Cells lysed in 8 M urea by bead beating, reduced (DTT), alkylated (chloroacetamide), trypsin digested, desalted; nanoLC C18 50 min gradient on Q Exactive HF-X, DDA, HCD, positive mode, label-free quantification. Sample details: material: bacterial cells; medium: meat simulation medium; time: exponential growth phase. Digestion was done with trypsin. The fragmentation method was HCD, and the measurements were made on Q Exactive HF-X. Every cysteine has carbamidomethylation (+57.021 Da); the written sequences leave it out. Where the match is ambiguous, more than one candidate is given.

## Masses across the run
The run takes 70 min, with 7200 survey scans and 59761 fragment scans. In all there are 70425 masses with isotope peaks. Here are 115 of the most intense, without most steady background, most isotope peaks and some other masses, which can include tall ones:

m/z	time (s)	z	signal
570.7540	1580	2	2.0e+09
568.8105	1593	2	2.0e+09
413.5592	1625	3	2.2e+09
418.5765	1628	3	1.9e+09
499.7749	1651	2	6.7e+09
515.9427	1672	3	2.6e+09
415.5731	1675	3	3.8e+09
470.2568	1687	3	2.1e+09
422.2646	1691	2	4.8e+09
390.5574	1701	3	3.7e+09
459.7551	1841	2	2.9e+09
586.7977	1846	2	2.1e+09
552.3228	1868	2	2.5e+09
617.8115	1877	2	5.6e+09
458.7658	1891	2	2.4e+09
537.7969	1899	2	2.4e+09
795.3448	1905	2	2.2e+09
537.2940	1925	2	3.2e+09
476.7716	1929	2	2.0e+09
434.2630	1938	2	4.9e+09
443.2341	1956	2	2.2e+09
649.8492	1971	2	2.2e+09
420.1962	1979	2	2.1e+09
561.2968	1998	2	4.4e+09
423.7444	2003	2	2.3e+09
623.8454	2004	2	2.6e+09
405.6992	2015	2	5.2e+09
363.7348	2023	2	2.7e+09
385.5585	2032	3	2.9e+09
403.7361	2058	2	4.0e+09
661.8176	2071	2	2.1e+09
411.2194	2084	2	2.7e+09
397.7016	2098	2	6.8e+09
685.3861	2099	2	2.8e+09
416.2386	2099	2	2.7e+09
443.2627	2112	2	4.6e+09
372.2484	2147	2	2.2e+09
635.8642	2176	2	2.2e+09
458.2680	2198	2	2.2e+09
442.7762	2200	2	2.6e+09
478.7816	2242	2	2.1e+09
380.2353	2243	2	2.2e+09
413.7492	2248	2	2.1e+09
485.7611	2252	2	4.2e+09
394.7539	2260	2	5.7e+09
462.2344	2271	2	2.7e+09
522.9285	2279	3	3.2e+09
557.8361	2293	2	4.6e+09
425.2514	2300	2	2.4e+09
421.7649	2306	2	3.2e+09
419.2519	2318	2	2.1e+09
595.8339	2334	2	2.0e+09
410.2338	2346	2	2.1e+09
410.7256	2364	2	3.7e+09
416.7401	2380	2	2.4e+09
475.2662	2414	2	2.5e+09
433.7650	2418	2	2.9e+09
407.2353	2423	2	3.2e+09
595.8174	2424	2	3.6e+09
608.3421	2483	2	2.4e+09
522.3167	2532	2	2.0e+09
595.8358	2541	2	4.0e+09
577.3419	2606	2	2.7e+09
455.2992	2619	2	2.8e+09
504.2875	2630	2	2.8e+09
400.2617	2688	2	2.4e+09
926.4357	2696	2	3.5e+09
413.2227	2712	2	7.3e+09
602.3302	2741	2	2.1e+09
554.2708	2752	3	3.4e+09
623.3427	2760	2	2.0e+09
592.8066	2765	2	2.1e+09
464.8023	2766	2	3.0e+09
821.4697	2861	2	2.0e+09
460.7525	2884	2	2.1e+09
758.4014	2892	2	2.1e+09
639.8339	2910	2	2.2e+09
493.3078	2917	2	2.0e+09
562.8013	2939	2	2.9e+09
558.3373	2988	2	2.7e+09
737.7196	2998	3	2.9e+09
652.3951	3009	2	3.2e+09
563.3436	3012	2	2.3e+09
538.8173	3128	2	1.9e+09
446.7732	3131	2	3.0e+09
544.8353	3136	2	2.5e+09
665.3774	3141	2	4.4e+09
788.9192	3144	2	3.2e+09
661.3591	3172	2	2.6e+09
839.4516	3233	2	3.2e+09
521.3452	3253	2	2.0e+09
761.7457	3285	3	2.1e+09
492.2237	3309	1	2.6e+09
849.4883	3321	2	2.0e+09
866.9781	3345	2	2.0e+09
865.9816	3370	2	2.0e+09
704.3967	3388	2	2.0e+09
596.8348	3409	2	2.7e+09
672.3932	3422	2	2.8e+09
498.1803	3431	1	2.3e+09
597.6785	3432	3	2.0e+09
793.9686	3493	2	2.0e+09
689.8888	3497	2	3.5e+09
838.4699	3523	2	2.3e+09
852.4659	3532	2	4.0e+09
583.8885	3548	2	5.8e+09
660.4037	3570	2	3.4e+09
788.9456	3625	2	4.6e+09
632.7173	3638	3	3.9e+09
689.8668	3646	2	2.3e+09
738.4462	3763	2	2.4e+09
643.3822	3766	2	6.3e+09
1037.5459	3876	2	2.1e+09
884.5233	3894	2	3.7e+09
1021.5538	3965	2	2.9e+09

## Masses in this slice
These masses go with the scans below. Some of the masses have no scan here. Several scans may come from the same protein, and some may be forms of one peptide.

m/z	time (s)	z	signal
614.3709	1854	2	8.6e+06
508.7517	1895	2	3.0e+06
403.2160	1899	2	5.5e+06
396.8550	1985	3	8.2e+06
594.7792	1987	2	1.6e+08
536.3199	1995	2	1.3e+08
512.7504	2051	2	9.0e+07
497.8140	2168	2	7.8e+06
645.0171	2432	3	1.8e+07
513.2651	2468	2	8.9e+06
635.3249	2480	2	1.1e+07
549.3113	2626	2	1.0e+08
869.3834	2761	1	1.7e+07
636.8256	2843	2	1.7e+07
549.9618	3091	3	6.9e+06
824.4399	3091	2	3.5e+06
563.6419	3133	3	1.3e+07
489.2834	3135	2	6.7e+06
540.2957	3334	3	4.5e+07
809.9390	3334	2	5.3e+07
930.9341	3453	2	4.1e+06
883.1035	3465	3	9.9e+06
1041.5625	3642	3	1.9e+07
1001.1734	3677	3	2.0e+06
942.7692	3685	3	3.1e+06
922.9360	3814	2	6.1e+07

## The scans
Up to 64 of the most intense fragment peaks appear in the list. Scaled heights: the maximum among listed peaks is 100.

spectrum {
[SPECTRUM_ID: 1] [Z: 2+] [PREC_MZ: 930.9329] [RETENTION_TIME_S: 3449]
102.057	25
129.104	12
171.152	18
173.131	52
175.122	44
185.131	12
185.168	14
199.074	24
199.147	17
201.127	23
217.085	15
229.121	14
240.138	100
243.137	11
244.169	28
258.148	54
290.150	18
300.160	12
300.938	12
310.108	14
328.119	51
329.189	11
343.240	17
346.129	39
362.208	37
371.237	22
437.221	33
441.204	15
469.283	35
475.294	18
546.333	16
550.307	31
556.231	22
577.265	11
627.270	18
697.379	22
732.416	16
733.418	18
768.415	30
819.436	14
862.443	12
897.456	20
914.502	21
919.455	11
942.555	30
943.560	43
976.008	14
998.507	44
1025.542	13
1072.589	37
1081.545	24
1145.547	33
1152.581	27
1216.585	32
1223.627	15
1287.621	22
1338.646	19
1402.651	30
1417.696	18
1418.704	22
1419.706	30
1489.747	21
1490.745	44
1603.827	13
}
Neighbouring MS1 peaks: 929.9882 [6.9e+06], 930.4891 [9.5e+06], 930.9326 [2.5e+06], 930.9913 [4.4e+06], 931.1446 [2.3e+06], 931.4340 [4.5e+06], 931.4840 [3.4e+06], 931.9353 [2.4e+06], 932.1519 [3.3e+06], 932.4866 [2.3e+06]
Ranked matches: {"ESELDAAM(ox)TEAFLFDR": "99%"}
From: D-alanine--D-alanine ligase (ddl, A0A1D2KKK7)
Fragment assignments: 175.122 [y1 +R], 290.150 [y2 +D], 437.221 [y3 +F], 550.307 [y4 +L], 697.379 [y5 +F], 768.415 [y6 +A], 897.456 [y7 +E], 998.507 [y8 +T], 1145.547 [y9 +M(ox)], 1216.585 [y10 +A], 1287.621 [y11 +A], 1402.651 [y12 +D], 217.085 [b2 +ES], 346.129 [b3 +E], 1081.545 [y9-CH4SO], 1152.581 [y10-CH4SO], 1223.627 [y11-CH4SO], 1338.646 [y12-CH4SO], 199.074 [b2-H2O], 328.119 [b3-H2O], 441.204 [b4-H2O], 556.231 [b5-H2O], 627.270 [b6-H2O], 102.057 [a1], 300.160 [LDA internal]

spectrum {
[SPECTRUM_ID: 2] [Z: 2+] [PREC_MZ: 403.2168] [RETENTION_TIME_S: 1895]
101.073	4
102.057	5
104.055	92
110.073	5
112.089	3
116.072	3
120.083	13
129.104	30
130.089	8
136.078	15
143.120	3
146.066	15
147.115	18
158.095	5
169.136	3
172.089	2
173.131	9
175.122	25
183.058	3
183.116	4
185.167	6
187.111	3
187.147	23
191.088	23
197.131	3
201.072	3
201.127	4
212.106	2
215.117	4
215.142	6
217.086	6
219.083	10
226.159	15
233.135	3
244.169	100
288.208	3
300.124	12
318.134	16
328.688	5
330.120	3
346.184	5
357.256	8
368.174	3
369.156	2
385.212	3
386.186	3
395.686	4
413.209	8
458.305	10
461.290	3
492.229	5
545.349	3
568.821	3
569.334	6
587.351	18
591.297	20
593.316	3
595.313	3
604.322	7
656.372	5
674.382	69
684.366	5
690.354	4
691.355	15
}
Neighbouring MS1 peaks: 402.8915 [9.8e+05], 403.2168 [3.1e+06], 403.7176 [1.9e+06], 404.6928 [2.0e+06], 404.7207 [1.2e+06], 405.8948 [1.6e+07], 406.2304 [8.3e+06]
Ranked matches: {"MSETLPK": "99%"}
From: Alpha/beta hydrolase (BTBSAS_10159, A0A1D2K056)
Fragment assignments: 147.115 [y1 +K], 244.169 [y2 +P], 357.256 [y3 +L], 458.305 [y4 +T], 587.351 [y5 +E], 674.382 [y6 +S], 219.083 [b2 +MS], 129.104 [y1-H2O], 130.089 [y1-NH3], 226.159 [y2-H2O], 569.334 [y5-H2O], 656.372 [y6-H2O], 328.688 [y6-H2O 2+], 201.072 [b2-H2O], 330.120 [b3-H2O], 191.088 [a2], 187.147 [TL-CO internal], 197.131 [TL-H2O internal], 215.142 [TL internal], 217.086 [SE internal], 300.124 [SET-H2O internal], 318.134 [SET internal], 102.057 [immonium E], 104.055 [immonium M]

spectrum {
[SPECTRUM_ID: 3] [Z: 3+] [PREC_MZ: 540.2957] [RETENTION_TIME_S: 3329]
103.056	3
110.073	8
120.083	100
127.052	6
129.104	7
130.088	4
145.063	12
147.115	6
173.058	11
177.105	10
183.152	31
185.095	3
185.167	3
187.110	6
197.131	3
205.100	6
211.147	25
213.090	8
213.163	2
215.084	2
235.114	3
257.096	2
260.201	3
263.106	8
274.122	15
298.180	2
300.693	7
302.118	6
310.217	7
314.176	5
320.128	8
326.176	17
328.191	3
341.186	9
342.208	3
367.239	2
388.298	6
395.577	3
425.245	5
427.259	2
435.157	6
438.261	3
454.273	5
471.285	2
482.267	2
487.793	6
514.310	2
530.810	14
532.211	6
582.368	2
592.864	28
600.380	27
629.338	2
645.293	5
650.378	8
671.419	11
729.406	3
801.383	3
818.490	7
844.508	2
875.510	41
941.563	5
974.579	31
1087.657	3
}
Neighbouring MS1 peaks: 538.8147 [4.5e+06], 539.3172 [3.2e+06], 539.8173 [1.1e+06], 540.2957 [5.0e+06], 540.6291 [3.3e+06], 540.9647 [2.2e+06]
Ranked matches: {"DGFDPIVGFAPDKLK": "99%"}
From: NrdH-redoxin (BTBSAS_210026, A0A1D2L9A2)
Fragment assignments: 147.115 [y1 +K], 260.201 [y2 +L], 388.298 [y3 +K], 600.380 [y5 +PD], 300.693 [y5 2+], 671.419 [y6 +A], 818.490 [y7 +F], 875.510 [y8 +G], 438.261 [y8 2+], 974.579 [y9 +V], 487.793 [y9 2+], 1087.657 [y10 +I], 592.864 [y11 2+ +P], 650.378 [y12 2+ +D], 173.058 [b2 +DG], 320.128 [b3 +F], 435.157 [b4 +D], 532.211 [b5 +P], 645.293 [b6 +I], 801.383 [b8 +VG], 129.104 [y1-H2O], 130.088 [y1-NH3], 582.368 [y5-H2O], 302.118 [b3-H2O], 145.063 [a2], 177.105 [GF-CO internal], 183.152 [PI-CO internal], 185.095 [DP-CO internal], 185.167 [IV-CO internal], 205.100 [GF internal], 211.147 [PI internal], 213.090 [DP internal], 213.163 [IV internal], 263.106 [FD internal], 310.217 [PIV internal], 326.176 [DPI internal], 341.186 [PDK internal], 367.239 [PIVG internal], 425.245 [DPIV internal], 454.273 [PDKL internal], 514.310 [PIVGF internal], 120.083 [immonium F]

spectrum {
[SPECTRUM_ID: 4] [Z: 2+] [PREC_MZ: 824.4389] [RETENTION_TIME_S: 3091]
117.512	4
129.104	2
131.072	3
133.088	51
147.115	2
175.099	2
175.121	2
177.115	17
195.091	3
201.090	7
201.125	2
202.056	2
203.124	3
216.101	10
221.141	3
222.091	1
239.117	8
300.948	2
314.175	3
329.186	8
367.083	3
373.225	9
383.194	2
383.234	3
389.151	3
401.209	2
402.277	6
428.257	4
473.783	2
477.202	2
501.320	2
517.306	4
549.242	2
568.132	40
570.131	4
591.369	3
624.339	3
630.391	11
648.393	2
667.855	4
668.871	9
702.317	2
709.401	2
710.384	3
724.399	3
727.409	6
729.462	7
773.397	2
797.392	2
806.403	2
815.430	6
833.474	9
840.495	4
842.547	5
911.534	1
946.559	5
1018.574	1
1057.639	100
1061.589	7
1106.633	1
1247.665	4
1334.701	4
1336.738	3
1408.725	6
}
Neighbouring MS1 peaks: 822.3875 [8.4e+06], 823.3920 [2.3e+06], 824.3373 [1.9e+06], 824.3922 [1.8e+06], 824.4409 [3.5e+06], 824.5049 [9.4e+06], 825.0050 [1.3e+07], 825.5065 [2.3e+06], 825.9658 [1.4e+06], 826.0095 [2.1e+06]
Ranked matches: {"EALSWDIGQFKPTR": "99%"}
From: Histidinol-phosphatase (CNY62_10900, A0A1D2L3L4)
Fragment assignments: 175.121 [y1 +R], 373.225 [y3 +PT], 501.320 [y4 +K], 648.393 [y5 +F], 833.474 [y7 +GQ], 946.559 [y8 +I], 473.783 [y8 2+], 1061.589 [y9 +D], 1247.665 [y10 +W], 624.339 [y10 2+], 1334.701 [y11 +S], 667.855 [y11 2+], 724.399 [y12 2+ +L], 201.090 [b2 +EA], 314.175 [b3 +L], 401.209 [b4 +S], 702.317 [b6 +WD], 383.194 [b4-H2O], 797.392 [b7-H2O], 815.430 [precursor-H2O 2+]

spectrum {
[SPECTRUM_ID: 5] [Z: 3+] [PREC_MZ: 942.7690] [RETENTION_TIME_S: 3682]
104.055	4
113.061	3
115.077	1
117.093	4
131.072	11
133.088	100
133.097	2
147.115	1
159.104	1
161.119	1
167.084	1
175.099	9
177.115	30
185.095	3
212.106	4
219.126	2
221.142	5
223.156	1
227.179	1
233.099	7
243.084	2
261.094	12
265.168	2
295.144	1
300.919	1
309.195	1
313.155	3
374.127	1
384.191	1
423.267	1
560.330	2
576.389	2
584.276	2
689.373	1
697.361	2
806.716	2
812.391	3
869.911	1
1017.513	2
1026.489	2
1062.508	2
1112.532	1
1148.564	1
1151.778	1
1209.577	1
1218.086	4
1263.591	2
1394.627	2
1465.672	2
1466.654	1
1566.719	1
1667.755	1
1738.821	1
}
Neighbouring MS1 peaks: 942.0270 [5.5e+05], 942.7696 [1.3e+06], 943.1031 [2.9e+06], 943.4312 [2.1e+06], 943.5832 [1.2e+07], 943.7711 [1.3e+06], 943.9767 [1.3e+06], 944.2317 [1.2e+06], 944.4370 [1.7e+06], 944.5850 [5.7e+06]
Ranked matches: {"EMMPNTAAEIATTAMDMNDVEHYIK": "99%"}
From: Histidinol-phosphatase (CNY62_10900, A0A1D2L3L4)
Fragment assignments: 147.115 [y1 +K], 423.267 [y3 +YI], 560.330 [y4 +H], 689.373 [y5 +E], 1017.513 [y8 +NDV], 1148.564 [y9 +M], 1263.591 [y10 +D], 1394.627 [y11 +M], 1465.672 [y12 +A], 1566.719 [y13 +T], 1667.755 [y14 +T], 869.911 [y15 2+ +A], 1026.489 [y18 2+ +AEI], 1112.532 [y20 2+ +TA], 1218.086 [y22 2+ +PN], 812.391 [y22 3+], 261.094 [b2 +EM], 1209.577 [y22-NH3 2+], 243.084 [b2-H2O], 374.127 [b3-H2O], 233.099 [a2], 104.055 [immonium M]

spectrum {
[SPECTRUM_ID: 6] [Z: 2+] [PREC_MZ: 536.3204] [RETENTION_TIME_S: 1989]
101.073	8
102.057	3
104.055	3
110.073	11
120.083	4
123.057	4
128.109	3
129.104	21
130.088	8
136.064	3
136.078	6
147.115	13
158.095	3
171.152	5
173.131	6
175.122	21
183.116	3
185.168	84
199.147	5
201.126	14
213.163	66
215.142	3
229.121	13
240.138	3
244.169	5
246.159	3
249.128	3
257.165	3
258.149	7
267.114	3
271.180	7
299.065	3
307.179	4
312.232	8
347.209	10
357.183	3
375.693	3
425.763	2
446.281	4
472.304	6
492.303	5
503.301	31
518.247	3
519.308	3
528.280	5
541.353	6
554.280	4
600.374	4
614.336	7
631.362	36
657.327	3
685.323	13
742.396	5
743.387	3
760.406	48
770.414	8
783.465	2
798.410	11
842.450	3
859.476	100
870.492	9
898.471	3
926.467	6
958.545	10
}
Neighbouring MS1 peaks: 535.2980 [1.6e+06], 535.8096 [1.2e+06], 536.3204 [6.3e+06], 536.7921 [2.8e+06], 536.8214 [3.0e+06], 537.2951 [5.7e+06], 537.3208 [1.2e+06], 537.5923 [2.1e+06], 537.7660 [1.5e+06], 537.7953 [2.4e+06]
Ranked matches: {"IVVEQGVTAR": "99%"}
From: D-alanine--D-alanine ligase (ddl, A0A1D2KKK7)
Fragment assignments: 175.122 [y1 +R], 246.159 [y2 +A], 347.209 [y3 +T], 446.281 [y4 +V], 503.301 [y5 +G], 631.362 [y6 +Q], 760.406 [y7 +E], 859.476 [y8 +V], 958.545 [y9 +V], 213.163 [b2 +IV], 312.232 [b3 +V], 158.095 [y1-NH3], 614.336 [y6-NH3], 307.179 [y6-H2O 2+], 742.396 [y7-H2O], 842.450 [y8-NH3], 185.168 [a2], 171.152 [VV-CO internal], 173.131 [VT-CO internal], 183.116 [VT-H2O internal], 199.147 [VV internal], 201.126 [VT internal], 229.121 [VE internal], 240.138 [GVT-H2O internal], 258.149 [GVT internal], 357.183 [VEQ internal], 101.073 [immonium Q], 102.057 [immonium E]

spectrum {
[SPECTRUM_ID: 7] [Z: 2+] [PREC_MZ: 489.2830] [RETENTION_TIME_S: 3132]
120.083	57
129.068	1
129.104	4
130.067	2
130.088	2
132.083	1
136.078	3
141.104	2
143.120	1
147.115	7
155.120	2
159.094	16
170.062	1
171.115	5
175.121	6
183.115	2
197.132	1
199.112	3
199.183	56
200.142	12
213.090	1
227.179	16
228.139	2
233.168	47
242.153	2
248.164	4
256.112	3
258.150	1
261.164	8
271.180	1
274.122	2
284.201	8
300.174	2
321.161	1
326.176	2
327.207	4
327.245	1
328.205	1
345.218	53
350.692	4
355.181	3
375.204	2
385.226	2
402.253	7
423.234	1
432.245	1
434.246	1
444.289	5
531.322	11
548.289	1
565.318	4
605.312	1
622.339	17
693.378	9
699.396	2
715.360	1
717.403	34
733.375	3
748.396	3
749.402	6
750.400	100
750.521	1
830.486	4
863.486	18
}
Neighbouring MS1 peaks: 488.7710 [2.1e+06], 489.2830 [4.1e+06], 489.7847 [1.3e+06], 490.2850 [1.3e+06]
Ranked matches: {"FLWSVPTK": "99%"}
From: Alpha/beta hydrolase (BTBSAS_10159, A0A1D2K056)
Fragment assignments: 147.115 [y1 +K], 248.164 [y2 +T], 345.218 [y3 +P], 444.289 [y4 +V], 531.322 [y5 +S], 717.403 [y6 +W], 830.486 [y7 +L], 261.164 [b2 +FL], 129.104 [y1-H2O], 130.088 [y1-NH3], 327.207 [y3-H2O], 699.396 [y6-H2O], 350.692 [y6-NH3 2+], 233.168 [a2], 171.115 [PT-CO internal], 197.132 [VP internal], 199.112 [PT internal], 256.112 [WS-H2O internal], 274.122 [WS internal], 300.174 [LW internal], 120.083 [immonium F], 159.094 [immonium W]

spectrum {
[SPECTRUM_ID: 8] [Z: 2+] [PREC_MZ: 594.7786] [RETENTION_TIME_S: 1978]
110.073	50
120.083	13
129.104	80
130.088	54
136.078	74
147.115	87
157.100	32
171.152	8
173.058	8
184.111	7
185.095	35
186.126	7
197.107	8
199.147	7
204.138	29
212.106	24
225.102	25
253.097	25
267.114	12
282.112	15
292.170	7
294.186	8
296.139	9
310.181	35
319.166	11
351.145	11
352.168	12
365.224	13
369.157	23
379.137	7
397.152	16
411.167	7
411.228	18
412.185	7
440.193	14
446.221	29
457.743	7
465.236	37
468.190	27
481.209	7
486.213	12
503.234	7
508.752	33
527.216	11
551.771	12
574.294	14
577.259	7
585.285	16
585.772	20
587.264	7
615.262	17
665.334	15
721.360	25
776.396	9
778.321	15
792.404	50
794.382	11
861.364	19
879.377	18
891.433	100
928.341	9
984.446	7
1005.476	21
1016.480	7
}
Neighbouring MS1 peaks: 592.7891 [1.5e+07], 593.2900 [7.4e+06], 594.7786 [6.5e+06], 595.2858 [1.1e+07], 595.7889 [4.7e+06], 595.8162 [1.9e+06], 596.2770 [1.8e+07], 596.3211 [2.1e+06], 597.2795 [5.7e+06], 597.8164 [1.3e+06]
Ranked matches: {"GDSHAFYTYK": "99%"}
From: D-alanine--D-alanine ligase (ddl, A0A1D2KKK7)
Fragment assignments: 147.115 [y1 +K], 310.181 [y2 +Y], 411.228 [y3 +T], 574.294 [y4 +Y], 721.360 [y5 +F], 792.404 [y6 +A], 465.236 [y7 2+ +H], 508.752 [y8 2+ +S], 173.058 [b2 +GD], 397.152 [b4 +SH], 468.190 [b5 +A], 615.262 [b6 +F], 778.321 [b7 +Y], 879.377 [b8 +T], 440.193 [b8 2+], 129.104 [y1-H2O], 130.088 [y1-NH3], 292.170 [y2-H2O], 379.137 [b4-H2O], 861.364 [b8-H2O], 369.157 [a4], 587.264 [a6], 585.772 [precursor-H2O 2+], 197.107 [SH-CO internal], 225.102 [SH internal], 296.139 [SHA internal], 411.167 [DSHA internal], 110.073 [immonium H], 120.083 [immonium F], 136.078 [immonium Y]

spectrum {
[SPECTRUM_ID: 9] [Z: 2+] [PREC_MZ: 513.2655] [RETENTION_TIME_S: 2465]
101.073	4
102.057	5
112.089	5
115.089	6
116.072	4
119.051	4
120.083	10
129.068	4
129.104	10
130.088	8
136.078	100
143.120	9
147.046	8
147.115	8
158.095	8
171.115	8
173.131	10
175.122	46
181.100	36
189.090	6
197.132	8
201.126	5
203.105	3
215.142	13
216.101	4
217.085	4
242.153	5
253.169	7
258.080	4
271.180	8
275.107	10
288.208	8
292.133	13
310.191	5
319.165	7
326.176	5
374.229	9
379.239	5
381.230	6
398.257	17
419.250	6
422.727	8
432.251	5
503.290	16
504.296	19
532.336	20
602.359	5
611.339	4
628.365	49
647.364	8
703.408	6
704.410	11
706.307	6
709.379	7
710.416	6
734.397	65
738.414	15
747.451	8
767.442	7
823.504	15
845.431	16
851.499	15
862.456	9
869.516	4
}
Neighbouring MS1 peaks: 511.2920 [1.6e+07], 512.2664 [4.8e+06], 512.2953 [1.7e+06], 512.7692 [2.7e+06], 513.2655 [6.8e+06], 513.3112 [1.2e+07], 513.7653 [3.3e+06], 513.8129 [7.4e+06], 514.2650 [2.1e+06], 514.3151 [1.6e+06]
Ranked matches: {"YQSDLMIR": "99%"}
From: Histidinol-phosphatase (CNY62_10900, A0A1D2L3L4)
Fragment assignments: 175.122 [y1 +R], 288.208 [y2 +I], 419.250 [y3 +M], 532.336 [y4 +L], 647.364 [y5 +D], 734.397 [y6 +S], 862.456 [y7 +Q], 292.133 [b2 +YQ], 158.095 [y1-NH3], 271.180 [y2-NH3], 845.431 [y7-NH3], 422.727 [y7-H2O 2+], 275.107 [b2-NH3], 216.101 [QS internal], 101.073 [immonium Q], 112.089 [immonium R-NH3], 136.078 [immonium Y]

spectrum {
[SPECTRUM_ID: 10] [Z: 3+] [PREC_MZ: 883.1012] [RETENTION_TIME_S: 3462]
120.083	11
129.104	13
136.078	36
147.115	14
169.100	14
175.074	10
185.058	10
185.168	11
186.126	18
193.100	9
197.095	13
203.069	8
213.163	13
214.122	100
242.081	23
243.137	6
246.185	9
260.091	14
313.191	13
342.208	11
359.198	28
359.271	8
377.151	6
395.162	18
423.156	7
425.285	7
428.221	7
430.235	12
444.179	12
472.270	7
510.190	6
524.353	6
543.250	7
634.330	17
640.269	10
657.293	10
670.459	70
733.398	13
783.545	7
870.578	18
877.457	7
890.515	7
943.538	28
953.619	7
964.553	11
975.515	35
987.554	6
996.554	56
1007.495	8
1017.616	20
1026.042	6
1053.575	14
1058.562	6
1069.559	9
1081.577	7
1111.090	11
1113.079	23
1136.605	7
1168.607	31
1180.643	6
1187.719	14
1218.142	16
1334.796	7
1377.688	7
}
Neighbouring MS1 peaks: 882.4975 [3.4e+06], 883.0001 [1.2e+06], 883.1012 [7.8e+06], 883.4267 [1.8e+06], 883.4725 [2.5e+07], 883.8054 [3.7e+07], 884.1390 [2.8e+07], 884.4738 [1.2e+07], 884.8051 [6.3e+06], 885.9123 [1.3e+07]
Ranked matches: {"DSGYSSTPVTFKDGFDPIVGFAPDK": "99%"}
From: NrdH-redoxin (BTBSAS_210026, A0A1D2L9A2)
Fragment assignments: 147.115 [y1 +K], 359.198 [y3 +PD], 430.235 [y4 +A], 634.330 [y6 +GF], 733.398 [y7 +V], 943.538 [y9 +PI], 472.270 [y9 2+], 1058.562 [y10 +D], 1377.688 [y13 +DGF], 877.457 [y16 2+ +TFK], 975.515 [y18 2+ +PV], 1026.042 [y19 2+ +T], 1069.559 [y20 2+ +S], 1113.079 [y21 2+ +S], 203.069 [b2 +DS], 260.091 [b3 +G], 423.156 [b4 +Y], 510.190 [b5 +S], 1007.495 [b19 2+], 129.104 [y1-H2O], 185.058 [b2-H2O], 242.081 [b3-H2O], 175.074 [a2], 395.162 [a4], 120.083 [immonium F], 136.078 [immonium Y]
Likely interfering peptide: VNVDDNPDTSKEFGIM(ox)SIPTLLVK, 3+, precursor 883.47. Ions: 214.122 [b2], 246.185 [y2], 313.191 [b3], 359.271 [y3], 428.221 [b4], 543.250 [b5], 657.293 [b6], 670.459 [y6], 783.545 [y7], 870.578 [y8], 1017.616 [y9], 1187.719 [y11], 1334.796 [y12]

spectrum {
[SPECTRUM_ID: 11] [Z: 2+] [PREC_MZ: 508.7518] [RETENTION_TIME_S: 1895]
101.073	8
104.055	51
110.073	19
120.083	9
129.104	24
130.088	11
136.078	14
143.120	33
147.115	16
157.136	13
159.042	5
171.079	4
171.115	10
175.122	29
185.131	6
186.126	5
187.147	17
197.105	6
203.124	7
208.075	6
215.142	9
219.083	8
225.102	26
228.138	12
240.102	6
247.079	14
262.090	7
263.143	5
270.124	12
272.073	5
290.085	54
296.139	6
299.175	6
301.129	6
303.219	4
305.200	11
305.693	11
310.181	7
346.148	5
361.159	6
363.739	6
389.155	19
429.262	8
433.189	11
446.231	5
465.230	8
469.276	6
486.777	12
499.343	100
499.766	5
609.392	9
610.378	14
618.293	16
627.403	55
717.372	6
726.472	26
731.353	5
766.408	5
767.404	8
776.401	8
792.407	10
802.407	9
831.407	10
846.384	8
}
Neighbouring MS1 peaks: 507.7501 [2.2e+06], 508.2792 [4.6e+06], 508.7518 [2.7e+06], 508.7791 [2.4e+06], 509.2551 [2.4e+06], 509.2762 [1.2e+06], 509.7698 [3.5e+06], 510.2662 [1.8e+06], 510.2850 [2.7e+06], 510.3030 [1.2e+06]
Compared with scan 8, the neutral mass is about 172.05 Da lighter. Recurring here: that scan's y1, y2 and y6. Shifted by that mass: scan 8's b4 to 225.102 (b2 here), b5 to 296.139 (b3 here).
Ranked matches: {"SHAFYTYK": "75%", "anything else": "25%"}
From: D-alanine--D-alanine ligase (ddl, A0A1D2KKK7), if the peptide is right
Fragment assignments: 147.115 [y1 +K], 310.181 [y2 +Y], 792.407 [y6], 225.102 [b2 +SH], 296.139 [b3 +A], 129.104 [y1-H2O], 130.088 [y1-NH3], 197.105 [a2], 110.073 [immonium H], 120.083 [immonium F], 136.078 [immonium Y]

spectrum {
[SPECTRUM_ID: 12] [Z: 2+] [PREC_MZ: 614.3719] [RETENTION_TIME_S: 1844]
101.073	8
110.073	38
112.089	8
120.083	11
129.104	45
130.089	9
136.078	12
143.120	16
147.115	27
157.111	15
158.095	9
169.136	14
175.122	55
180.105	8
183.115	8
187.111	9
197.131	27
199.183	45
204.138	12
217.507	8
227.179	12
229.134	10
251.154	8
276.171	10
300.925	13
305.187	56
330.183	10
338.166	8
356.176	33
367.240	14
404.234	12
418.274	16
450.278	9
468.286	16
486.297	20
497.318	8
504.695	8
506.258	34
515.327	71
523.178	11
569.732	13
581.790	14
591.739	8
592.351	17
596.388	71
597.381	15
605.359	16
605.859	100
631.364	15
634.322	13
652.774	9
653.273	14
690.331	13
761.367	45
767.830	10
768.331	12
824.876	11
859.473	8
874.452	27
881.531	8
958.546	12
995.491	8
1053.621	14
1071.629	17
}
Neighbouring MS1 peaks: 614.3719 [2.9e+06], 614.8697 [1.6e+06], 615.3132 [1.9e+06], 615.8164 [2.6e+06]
Relative to scan 6, this peptide measures about 156.10 Da heavier. Recurring here: that scan's y1, y6, y8 and y9.
Ranked matches: {"RIVVEQGVTAR": "99%"}
From: D-alanine--D-alanine ligase (ddl, A0A1D2KKK7)
Fragment assignments: 175.122 [y1 +R], 631.364 [y6], 859.473 [y8 +VE], 958.546 [y9 +V], 1071.629 [y10 +I], 597.381 [b5], 881.531 [b8 +QGV], 1053.621 [b10 +TA], 157.111 [y1-H2O], 158.095 [y1-NH3], 229.134 [y2-NH3], 330.183 [y3-NH3], 605.859 [precursor-NH3 2+], 101.073 [immonium Q], 112.089 [immonium R-NH3]
Likely interfering peptide: AFHLANGDTQR, 2+, precursor 615.31. Ions: 356.176 [b3], 404.234 [y3], 690.331 [y6], 761.367 [y7], 874.452 [y8]

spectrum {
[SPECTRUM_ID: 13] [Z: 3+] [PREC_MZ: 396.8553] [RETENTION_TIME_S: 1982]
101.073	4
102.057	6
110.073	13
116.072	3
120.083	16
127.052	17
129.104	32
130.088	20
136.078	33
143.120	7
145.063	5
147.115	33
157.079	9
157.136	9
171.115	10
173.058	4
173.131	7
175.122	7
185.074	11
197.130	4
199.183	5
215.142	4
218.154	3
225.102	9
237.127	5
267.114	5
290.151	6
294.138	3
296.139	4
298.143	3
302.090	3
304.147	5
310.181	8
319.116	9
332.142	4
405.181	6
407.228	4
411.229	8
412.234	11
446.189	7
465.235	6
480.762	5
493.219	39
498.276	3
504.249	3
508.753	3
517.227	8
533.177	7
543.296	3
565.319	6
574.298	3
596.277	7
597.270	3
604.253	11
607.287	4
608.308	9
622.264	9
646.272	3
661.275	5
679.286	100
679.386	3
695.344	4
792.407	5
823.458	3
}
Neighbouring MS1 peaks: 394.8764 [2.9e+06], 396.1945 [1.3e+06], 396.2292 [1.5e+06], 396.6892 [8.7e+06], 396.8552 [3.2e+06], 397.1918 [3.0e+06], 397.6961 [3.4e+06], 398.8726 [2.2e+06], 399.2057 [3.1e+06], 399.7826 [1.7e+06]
The same neutral mass as scan 8, at another charge and at about the same time. The peaks in common include scan 8's b2, y1, y2, y3, y4, y6, y7 2+ and y8 2+.
Ranked matches: {"GDSHAFYTYK": "99%"}
From: D-alanine--D-alanine ligase (ddl, A0A1D2KKK7)
Fragment assignments: 147.115 [y1 +K], 310.181 [y2 +Y], 411.229 [y3 +T], 574.298 [y4 +Y], 792.407 [y6 +AF], 465.235 [y7 2+ +H], 508.753 [y8 2+ +S], 173.058 [b2 +GD], 129.104 [y1-H2O], 130.088 [y1-NH3], 145.063 [a2], 296.139 [SHA internal], 110.073 [immonium H], 120.083 [immonium F], 136.078 [immonium Y]

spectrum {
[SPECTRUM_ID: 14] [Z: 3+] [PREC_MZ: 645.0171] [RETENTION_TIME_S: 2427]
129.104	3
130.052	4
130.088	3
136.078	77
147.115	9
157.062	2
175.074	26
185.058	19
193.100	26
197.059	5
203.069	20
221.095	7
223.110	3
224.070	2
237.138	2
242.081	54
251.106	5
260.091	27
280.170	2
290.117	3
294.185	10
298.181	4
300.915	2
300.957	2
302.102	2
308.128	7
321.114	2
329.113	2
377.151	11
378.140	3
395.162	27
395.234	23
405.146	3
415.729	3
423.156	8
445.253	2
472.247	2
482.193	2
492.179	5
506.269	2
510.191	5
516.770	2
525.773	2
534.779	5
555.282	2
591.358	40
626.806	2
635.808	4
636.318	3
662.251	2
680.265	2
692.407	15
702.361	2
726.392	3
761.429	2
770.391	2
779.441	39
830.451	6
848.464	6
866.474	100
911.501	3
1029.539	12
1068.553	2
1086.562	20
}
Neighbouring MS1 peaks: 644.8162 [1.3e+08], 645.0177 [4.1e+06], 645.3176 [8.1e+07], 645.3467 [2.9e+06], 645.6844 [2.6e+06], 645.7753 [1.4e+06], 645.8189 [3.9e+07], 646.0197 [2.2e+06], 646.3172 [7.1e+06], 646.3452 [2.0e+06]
Ranked matches: {"ALAFLKDSGYSSTPVTFK picked at isotope +1": "99%"}
From: NrdH-redoxin (BTBSAS_210026, A0A1D2L9A2)
Fragment assignments: 147.115 [y1 +K], 294.185 [y2 +F], 395.234 [y3 +T], 591.358 [y5 +PV], 692.407 [y6 +T], 779.441 [y7 +S], 866.474 [y8 +S], 1029.539 [y9 +Y], 1086.562 [y10 +G], 129.104 [y1-H2O], 130.088 [y1-NH3], 761.429 [y7-H2O], 848.464 [y8-H2O], 506.269 [y9-H2O 2+], 1068.553 [y10-H2O], 534.779 [y10-H2O 2+], 635.808 [y12-H2O 2+], 157.062 [SS-H2O internal], 175.074 [SS internal], 185.058 [DS-H2O internal], 193.100 [GY-CO internal], 203.069 [DS internal], 221.095 [GY internal], 223.110 [YS-CO internal], 242.081 [DSG-H2O internal], 251.106 [YS internal], 260.091 [DSG internal], 280.170 [TPV-H2O internal], 290.117 [SGY-H2O internal], 298.181 [TPV internal], 308.128 [SGY internal], 395.162 [SGYS internal], 423.156 [DSGY internal], 445.253 [PVTF internal], 136.078 [immonium Y]

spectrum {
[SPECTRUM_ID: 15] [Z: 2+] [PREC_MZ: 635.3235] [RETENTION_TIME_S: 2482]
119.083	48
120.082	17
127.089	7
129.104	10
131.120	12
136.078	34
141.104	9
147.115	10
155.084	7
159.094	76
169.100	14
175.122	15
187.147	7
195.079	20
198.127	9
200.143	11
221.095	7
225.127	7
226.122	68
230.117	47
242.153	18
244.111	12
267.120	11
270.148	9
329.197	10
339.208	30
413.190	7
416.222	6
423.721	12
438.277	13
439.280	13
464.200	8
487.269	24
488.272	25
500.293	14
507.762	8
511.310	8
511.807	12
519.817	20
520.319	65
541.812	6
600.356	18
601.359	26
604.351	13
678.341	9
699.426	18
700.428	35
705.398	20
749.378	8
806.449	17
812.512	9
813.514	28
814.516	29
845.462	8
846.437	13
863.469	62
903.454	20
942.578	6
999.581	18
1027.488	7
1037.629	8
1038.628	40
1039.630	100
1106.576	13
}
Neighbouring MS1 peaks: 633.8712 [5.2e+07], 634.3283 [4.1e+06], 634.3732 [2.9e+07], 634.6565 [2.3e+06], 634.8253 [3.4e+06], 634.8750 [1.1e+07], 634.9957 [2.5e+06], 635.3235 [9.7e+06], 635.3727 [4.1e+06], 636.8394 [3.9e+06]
Ranked matches: {"YGWGTTSQTLR": "99%"}
From: Alpha/beta hydrolase (BTBSAS_10159, A0A1D2K056)
Fragment assignments: 175.122 [y1 +R], 604.351 [y5], 705.398 [y6 +T], 806.449 [y7 +T], 863.469 [y8 +G], 1106.576 [y10 +GW], 221.095 [b2 +YG], 464.200 [b4 +WG], 500.293 [y4-NH3], 845.462 [y8-H2O], 846.437 [y8-NH3], 423.721 [y8-NH3 2+], 136.078 [immonium Y], 159.094 [immonium W]
Likely interfering peptide: TQPQIVIGTPGR, 2+, precursor 633.87. Ions: 230.117 [b2], 329.197 [y3], 487.269 [y5], 600.356 [y6], 699.426 [y7], 812.512 [y8], 1037.629 [y10]

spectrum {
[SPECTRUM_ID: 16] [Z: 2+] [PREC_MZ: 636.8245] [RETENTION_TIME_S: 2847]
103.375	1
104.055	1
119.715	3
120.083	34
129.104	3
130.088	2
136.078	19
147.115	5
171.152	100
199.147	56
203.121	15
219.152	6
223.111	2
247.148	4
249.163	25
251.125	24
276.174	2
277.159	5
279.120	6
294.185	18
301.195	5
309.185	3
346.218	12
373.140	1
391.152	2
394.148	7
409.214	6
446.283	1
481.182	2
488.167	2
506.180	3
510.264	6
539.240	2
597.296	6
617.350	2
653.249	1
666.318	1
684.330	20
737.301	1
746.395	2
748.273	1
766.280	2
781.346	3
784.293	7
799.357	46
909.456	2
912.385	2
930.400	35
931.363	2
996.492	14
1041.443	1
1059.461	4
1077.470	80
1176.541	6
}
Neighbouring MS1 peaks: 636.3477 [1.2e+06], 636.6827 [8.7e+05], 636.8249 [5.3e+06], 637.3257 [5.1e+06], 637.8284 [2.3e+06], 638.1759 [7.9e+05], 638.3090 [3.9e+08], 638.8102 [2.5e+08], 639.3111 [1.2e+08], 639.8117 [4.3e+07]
Ranked matches: {"YISYEGNWIK": "90%"}
From: D-alanine--D-alanine ligase (ddl, A0A1D2KKK7)
Fragment assignments: 147.115 [y1 +K], 446.283 [y3 +WI], 617.350 [y5 +GN], 746.395 [y6 +E], 909.456 [y7 +Y], 996.492 [y8 +S], 277.159 [b2 +YI], 129.104 [y1-H2O], 130.088 [y1-NH3], 249.163 [a2], 136.078 [immonium Y]

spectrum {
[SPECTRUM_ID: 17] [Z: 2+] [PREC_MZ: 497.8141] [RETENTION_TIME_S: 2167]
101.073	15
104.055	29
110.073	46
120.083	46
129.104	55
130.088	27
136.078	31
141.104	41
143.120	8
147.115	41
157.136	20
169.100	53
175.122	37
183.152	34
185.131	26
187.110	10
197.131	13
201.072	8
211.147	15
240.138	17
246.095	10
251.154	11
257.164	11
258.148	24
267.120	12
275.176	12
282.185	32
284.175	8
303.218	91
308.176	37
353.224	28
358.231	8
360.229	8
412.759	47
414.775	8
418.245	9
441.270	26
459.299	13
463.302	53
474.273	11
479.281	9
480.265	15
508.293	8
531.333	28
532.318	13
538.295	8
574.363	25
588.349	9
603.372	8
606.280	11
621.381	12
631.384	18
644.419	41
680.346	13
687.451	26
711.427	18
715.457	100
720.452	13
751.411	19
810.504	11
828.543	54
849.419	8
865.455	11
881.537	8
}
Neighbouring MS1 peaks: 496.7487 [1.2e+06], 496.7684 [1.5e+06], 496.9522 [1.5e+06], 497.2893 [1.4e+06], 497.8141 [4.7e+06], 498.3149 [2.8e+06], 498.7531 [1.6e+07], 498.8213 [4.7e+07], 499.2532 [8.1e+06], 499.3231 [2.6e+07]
Ranked matches: {"LGHLSLVQK": "99%"}
From: Histidinol-phosphatase (CNY62_10900, A0A1D2L3L4)
Fragment assignments: 147.115 [y1 +K], 275.176 [y2 +Q], 574.363 [y5 +SLV], 687.451 [y6 +L], 412.759 [y7 2+ +H], 881.537 [y8 +G], 441.270 [y8 2+], 308.176 [b3 +LGH], 508.293 [b5 +LS], 621.381 [b6 +L], 720.452 [b7 +V], 129.104 [y1-H2O], 130.088 [y1-NH3], 257.164 [y2-H2O], 258.148 [y2-NH3], 603.372 [b6-H2O], 143.120 [a2], 101.073 [immonium Q], 110.073 [immonium H]
Likely interfering peptide: MNYEVNVK, 2+, precursor 498.75. Ions: 246.095 [b2], 360.229 [y3], 459.299 [y4], 588.349 [y5], 751.411 [y6], 865.455 [y7]

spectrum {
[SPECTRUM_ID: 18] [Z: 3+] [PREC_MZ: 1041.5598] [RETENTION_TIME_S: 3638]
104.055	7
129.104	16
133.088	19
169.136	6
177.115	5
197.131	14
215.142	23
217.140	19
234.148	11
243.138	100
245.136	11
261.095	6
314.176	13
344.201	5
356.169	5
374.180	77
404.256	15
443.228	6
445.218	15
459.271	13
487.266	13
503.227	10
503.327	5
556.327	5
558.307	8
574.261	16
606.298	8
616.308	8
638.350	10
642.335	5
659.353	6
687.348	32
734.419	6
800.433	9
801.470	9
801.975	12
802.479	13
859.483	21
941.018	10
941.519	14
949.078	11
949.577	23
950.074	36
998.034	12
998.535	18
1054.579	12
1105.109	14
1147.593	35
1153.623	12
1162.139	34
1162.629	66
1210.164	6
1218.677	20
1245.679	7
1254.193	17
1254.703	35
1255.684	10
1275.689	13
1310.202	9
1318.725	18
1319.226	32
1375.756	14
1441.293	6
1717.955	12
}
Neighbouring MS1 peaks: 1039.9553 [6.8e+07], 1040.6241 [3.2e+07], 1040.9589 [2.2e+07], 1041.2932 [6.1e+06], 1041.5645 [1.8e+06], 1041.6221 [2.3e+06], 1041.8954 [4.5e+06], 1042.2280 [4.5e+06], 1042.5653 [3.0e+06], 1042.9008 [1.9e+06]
Ranked matches: {"LEMIEAINTLNYPVFVKPANMGSSVGISK": "99%"}
From: D-alanine--D-alanine ligase (ddl, A0A1D2KKK7)
Fragment assignments: 234.148 [y2 +SK], 404.256 [y4 +GI], 503.327 [y5 +V], 734.419 [y8 +GSS], 1147.593 [y12], 1275.689 [y13 +K], 638.350 [y13 2+], 1717.955 [y17], 859.483 [y17 2+], 941.018 [y18 2+ +Y], 998.034 [y19 2+ +N], 1054.579 [y20 2+ +L], 1105.109 [y21 2+ +T], 1218.677 [y23 2+ +IN], 1254.193 [y24 2+ +A], 243.138 [b2 +LE], 374.180 [b3 +M], 487.266 [b4 +I], 616.308 [b5 +E], 687.348 [b6 +A], 800.433 [b7 +I], 129.104 [y1-H2O], 1153.623 [y22-NH3 2+], 1210.164 [y23-NH3 2+], 1245.679 [y24-NH3 2+], 1310.202 [y25-NH3 2+], 356.169 [b3-H2O], 215.142 [a2], 459.271 [a4], 659.353 [a6], 169.136 [PV-CO internal], 197.131 [PV internal], 217.140 [MI-CO internal], 245.136 [MI internal], 261.095 [EM internal], 314.176 [IEA internal], 344.201 [PVF internal], 443.228 [NTLN internal], 445.218 [MIEA internal], 503.227 [EMIE internal], 104.055 [immonium M], 941.519 [y18 2+ M+1], 998.535 [y19 2+ M+1], 1254.703 [y24 2+ M+1]

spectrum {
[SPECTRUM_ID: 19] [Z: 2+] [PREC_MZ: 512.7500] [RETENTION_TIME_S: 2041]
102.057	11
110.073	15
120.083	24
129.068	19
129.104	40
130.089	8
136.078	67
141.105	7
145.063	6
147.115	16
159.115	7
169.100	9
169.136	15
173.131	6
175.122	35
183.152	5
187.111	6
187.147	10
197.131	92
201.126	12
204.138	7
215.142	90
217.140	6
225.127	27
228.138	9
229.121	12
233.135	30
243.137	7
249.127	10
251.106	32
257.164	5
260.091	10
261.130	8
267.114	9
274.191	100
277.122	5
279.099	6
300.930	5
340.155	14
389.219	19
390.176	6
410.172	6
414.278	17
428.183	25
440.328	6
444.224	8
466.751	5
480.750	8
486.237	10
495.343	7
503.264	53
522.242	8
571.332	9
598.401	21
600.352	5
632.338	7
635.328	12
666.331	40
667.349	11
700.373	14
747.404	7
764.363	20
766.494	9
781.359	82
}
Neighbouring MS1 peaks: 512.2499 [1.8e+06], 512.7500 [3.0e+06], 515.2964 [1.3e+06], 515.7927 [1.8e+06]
Ranked matches: {"EIDYNDVR picked at isotope +1": "90%"}
From: Serine hydroxymethyltransferase (glyA, A0A1D2KDI9)
Fragment assignments: 175.122 [y1 +R], 274.191 [y2 +V], 389.219 [y3 +D], 503.264 [y4 +N], 666.331 [y5 +Y], 781.359 [y6 +D], 243.137 [b2 +EI], 257.164 [y2-NH3], 486.237 [y4-NH3], 225.127 [b2-H2O], 340.155 [b3-H2O], 102.057 [a1], 215.142 [a2], 201.126 [ID-CO internal], 229.121 [ID internal], 136.078 [immonium Y]

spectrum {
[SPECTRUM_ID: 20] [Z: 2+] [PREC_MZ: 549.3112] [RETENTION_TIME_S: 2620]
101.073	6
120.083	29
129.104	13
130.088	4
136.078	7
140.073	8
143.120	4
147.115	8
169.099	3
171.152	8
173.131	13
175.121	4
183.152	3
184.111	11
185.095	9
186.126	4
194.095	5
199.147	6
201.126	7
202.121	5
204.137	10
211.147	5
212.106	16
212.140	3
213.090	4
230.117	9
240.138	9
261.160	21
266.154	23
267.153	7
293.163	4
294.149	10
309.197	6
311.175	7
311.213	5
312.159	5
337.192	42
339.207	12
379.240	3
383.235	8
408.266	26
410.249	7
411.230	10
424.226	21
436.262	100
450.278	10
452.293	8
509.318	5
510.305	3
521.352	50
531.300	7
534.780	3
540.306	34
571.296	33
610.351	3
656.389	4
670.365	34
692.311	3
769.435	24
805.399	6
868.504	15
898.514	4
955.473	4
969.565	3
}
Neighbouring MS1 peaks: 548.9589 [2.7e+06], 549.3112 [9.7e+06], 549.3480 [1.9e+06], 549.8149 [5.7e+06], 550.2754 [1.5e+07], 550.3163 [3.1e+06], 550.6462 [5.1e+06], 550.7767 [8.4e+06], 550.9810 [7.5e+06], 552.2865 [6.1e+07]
Ranked matches: {"QTVVVFYGGK": "99%"}
From: D-alanine--D-alanine ligase (ddl, A0A1D2KKK7)
Fragment assignments: 147.115 [y1 +K], 204.137 [y2 +G], 261.160 [y3 +G], 424.226 [y4 +Y], 571.296 [y5 +F], 670.365 [y6 +V], 769.435 [y7 +V], 868.504 [y8 +V], 230.117 [b2 +QT], 129.104 [y1-H2O], 130.088 [y1-NH3], 186.126 [y2-H2O], 212.106 [b2-H2O], 213.090 [b2-NH3], 311.175 [b3-H2O], 312.159 [b3-NH3], 410.249 [b4-H2O], 411.230 [b4-NH3], 509.318 [b5-H2O], 656.389 [b6-H2O], 101.073 [a1], 202.121 [a2], 540.306 [precursor-H2O 2+], 120.083 [immonium F], 136.078 [immonium Y]

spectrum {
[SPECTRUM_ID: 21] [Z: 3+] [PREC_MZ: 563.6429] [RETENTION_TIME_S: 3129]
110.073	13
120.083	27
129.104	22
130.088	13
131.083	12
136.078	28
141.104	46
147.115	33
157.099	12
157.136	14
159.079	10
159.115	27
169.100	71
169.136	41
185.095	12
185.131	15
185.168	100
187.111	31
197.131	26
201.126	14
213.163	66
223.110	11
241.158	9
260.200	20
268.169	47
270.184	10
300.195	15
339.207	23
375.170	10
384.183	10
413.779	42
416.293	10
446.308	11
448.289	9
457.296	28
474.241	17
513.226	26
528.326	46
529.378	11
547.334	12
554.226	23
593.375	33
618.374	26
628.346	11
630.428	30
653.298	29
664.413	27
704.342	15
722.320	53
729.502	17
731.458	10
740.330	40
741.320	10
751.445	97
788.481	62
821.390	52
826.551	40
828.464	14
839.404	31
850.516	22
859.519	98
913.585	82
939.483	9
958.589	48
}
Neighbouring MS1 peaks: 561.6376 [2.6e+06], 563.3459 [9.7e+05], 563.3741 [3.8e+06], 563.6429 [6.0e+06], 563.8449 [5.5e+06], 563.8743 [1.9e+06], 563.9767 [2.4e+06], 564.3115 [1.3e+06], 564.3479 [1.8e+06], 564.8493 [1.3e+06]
Ranked matches: {"SAEHEVSVVSAFSVIK": "99%"}
From: D-alanine--D-alanine ligase (ddl, A0A1D2KKK7)
Fragment assignments: 147.115 [y1 +K], 260.200 [y2 +I], 446.308 [y4 +SV], 593.375 [y5 +F], 664.413 [y6 +A], 751.445 [y7 +S], 850.516 [y8 +V], 159.079 [b2 +SA], 554.226 [b5 +EHE], 653.298 [b6 +V], 740.330 [b7 +S], 839.404 [b8 +V], 129.104 [y1-H2O], 130.088 [y1-NH3], 722.320 [b7-H2O], 821.390 [b8-H2O], 131.083 [a2], 110.073 [immonium H], 120.083 [immonium F]
Likely interfering peptide: IVSPVTGVLIK, 2+, precursor 563.37. Ions: 213.163 [b2], 300.195 [b3], 529.378 [y5], 630.428 [y6], 729.502 [y7], 826.551 [y8], 913.585 [y9]

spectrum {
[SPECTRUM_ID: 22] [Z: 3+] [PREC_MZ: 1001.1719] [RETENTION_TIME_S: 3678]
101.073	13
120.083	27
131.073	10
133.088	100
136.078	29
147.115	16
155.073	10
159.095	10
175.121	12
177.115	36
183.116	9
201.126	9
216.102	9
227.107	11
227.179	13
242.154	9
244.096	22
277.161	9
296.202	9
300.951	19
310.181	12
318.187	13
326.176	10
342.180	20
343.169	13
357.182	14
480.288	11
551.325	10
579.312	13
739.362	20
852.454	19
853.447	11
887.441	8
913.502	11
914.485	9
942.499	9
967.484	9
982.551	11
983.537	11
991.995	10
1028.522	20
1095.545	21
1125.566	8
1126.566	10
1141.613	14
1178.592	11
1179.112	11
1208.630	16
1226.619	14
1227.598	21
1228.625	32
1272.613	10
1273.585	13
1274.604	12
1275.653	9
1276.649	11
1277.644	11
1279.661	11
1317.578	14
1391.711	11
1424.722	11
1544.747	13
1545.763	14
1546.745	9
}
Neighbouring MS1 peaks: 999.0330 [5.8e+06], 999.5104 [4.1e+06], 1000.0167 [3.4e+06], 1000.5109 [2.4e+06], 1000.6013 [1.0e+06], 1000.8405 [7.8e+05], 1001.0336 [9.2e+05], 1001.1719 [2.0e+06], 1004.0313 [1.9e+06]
Ranked matches: {"HQLSCLLDQIASQNYSLDFNTAGLYK picked at isotope +2": "80%", "HQLSCLLDQIASQN(deam)YSLDFNTAGLYK picked at isotope +1": "15%"}
From: Histidinol-phosphatase (CNY62_10900, A0A1D2L3L4)
Fragment assignments under the best match: 147.115 [y1 +K], 310.181 [y2 +Y], 480.288 [y4 +GL], 551.325 [y5 +A], 913.502 [y8 +FNT], 1028.522 [y9 +D], 1141.613 [y10 +L], 1228.625 [y11 +S], 1391.711 [y12 +Y], 739.362 [b6], 852.454 [b7 +L], 967.484 [b8 +D], 1095.545 [b9 +Q], 1208.630 [b10 +I], 1279.661 [b11 +A], 887.441 [y16-H2O 2+], 1179.112 [y21-NH3 2+], 242.154 [AGL internal], 357.182 [LDQ internal], 101.073 [immonium Q], 120.083 [immonium F], 136.078 [immonium Y]

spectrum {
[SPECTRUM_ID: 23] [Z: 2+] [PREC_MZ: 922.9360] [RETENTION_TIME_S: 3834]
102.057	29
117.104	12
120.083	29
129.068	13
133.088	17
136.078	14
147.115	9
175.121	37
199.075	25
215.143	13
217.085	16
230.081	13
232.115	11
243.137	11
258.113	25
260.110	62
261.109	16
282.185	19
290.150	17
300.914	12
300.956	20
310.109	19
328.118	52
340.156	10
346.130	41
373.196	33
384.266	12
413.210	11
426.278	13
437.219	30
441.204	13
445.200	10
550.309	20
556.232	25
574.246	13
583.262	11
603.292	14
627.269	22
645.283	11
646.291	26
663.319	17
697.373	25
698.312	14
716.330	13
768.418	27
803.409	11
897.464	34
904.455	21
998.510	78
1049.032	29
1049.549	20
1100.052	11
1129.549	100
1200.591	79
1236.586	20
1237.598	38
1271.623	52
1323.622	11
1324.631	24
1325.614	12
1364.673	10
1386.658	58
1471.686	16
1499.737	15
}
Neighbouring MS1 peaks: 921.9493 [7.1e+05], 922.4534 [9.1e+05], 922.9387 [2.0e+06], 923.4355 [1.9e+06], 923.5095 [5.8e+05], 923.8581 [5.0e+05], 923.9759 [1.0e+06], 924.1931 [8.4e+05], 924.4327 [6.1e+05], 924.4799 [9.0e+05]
Compared with scan 1, this peptide measures about 15.99 Da lighter. Shared peaks include scan 1's y1, y2, y3, y4, y5, y6, y7 and y8. Moved by the same mass: that scan's y9 to 1129.549, y10 to 1200.591, y11 to 1271.623, y12 to 1386.658.
Ranked matches: {"ESELDAAMTEAFLFDR": "99%"}
From: D-alanine--D-alanine ligase (ddl, A0A1D2KKK7)
Fragment assignments: 175.121 [y1 +R], 290.150 [y2 +D], 437.219 [y3 +F], 550.309 [y4 +L], 697.373 [y5 +F], 768.418 [y6 +A], 897.464 [y7 +E], 998.510 [y8 +T], 1129.549 [y9 +M], 1200.591 [y10 +A], 1271.623 [y11 +A], 1386.658 [y12 +D], 1499.737 [y13 +L], 217.085 [b2 +ES], 346.130 [b3 +E], 574.246 [b5 +LD], 645.283 [b6 +A], 199.075 [b2-H2O], 328.118 [b3-H2O], 441.204 [b4-H2O], 556.232 [b5-H2O], 627.269 [b6-H2O], 698.312 [b7-H2O], 102.057 [a1], 215.143 [EL-CO internal], 243.137 [EL internal], 258.113 [DAA internal], 445.200 [SELD internal], 120.083 [immonium F]

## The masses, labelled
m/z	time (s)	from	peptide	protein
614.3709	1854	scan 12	RIVVEQGVTAR	ddl
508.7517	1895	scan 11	SHAFYTYK (uncertain)	ddl, if the peptide is right
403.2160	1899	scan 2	MSETLPK	Alpha/beta hydrolase (A0A1D2K056)
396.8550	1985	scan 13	GDSHAFYTYK	ddl
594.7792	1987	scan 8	GDSHAFYTYK	ddl
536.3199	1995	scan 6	IVVEQGVTAR	ddl
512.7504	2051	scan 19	EIDYNDVR picked at isotope +1	glyA
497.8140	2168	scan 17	LGHLSLVQK	Histidinol-phosphatase (A0A1D2L3L4)
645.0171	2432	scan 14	ALAFLKDSGYSSTPVTFK picked at isotope +1	NrdH-redoxin (A0A1D2L9A2)
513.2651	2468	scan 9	YQSDLMIR	Histidinol-phosphatase (A0A1D2L3L4)
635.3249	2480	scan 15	YGWGTTSQTLR	Alpha/beta hydrolase (A0A1D2K056)
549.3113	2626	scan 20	QTVVVFYGGK	ddl
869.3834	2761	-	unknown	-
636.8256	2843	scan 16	YISYEGNWIK	ddl
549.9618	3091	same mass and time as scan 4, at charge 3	EALSWDIGQFKPTR	Histidinol-phosphatase (A0A1D2L3L4)
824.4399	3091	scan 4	EALSWDIGQFKPTR	Histidinol-phosphatase (A0A1D2L3L4)
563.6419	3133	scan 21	SAEHEVSVVSAFSVIK	ddl
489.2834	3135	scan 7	FLWSVPTK	Alpha/beta hydrolase (A0A1D2K056)
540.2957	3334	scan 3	DGFDPIVGFAPDKLK	NrdH-redoxin (A0A1D2L9A2)
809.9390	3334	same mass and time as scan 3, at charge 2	DGFDPIVGFAPDKLK	NrdH-redoxin (A0A1D2L9A2)
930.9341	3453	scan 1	ESELDAAM(ox)TEAFLFDR	ddl
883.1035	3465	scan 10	DSGYSSTPVTFKDGFDPIVGFAPDK	NrdH-redoxin (A0A1D2L9A2)
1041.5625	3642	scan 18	LEMIEAINTLNYPVFVKPANMGSSVGISK	ddl
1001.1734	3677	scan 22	HQLSCLLDQIASQNYSLDFNTAGLYK picked at isotope +2 (uncertain)	Histidinol-phosphatase (A0A1D2L3L4)
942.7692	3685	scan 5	EMMPNTAAEIATTAMDMNDVEHYIK	Histidinol-phosphatase (A0A1D2L3L4)
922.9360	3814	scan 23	ESELDAAMTEAFLFDR	ddl

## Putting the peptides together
- Scans 1, 6, 8, 12, 13, 16, 18, 20, 21 and 23: 8 peptides of D-alanine--D-alanine ligase (ddl, A0A1D2KKK7). These scans cover residues 3-28, 41-50, 171-199, 203-229 and 253-262 of its 369 residues. Scan 11 may belong here too.
- Scans 2, 7 and 15: 3 peptides of Alpha/beta hydrolase (BTBSAS_10159, A0A1D2K056). These scans cover residues 65-75, 192-198 and 264-271 of its 271 residues.
- Scans 3, 10 and 14: 3 peptides of NrdH-redoxin (BTBSAS_210026, A0A1D2L9A2). These scans cover residues 40-72 of its 76 residues.
- Scans 4, 5, 9, 17 and 22: 5 peptides of Histidinol-phosphatase (CNY62_10900, A0A1D2L3L4). These scans cover residues 49-73, 82-89, 165-187 and 205-230 of its 277 residues.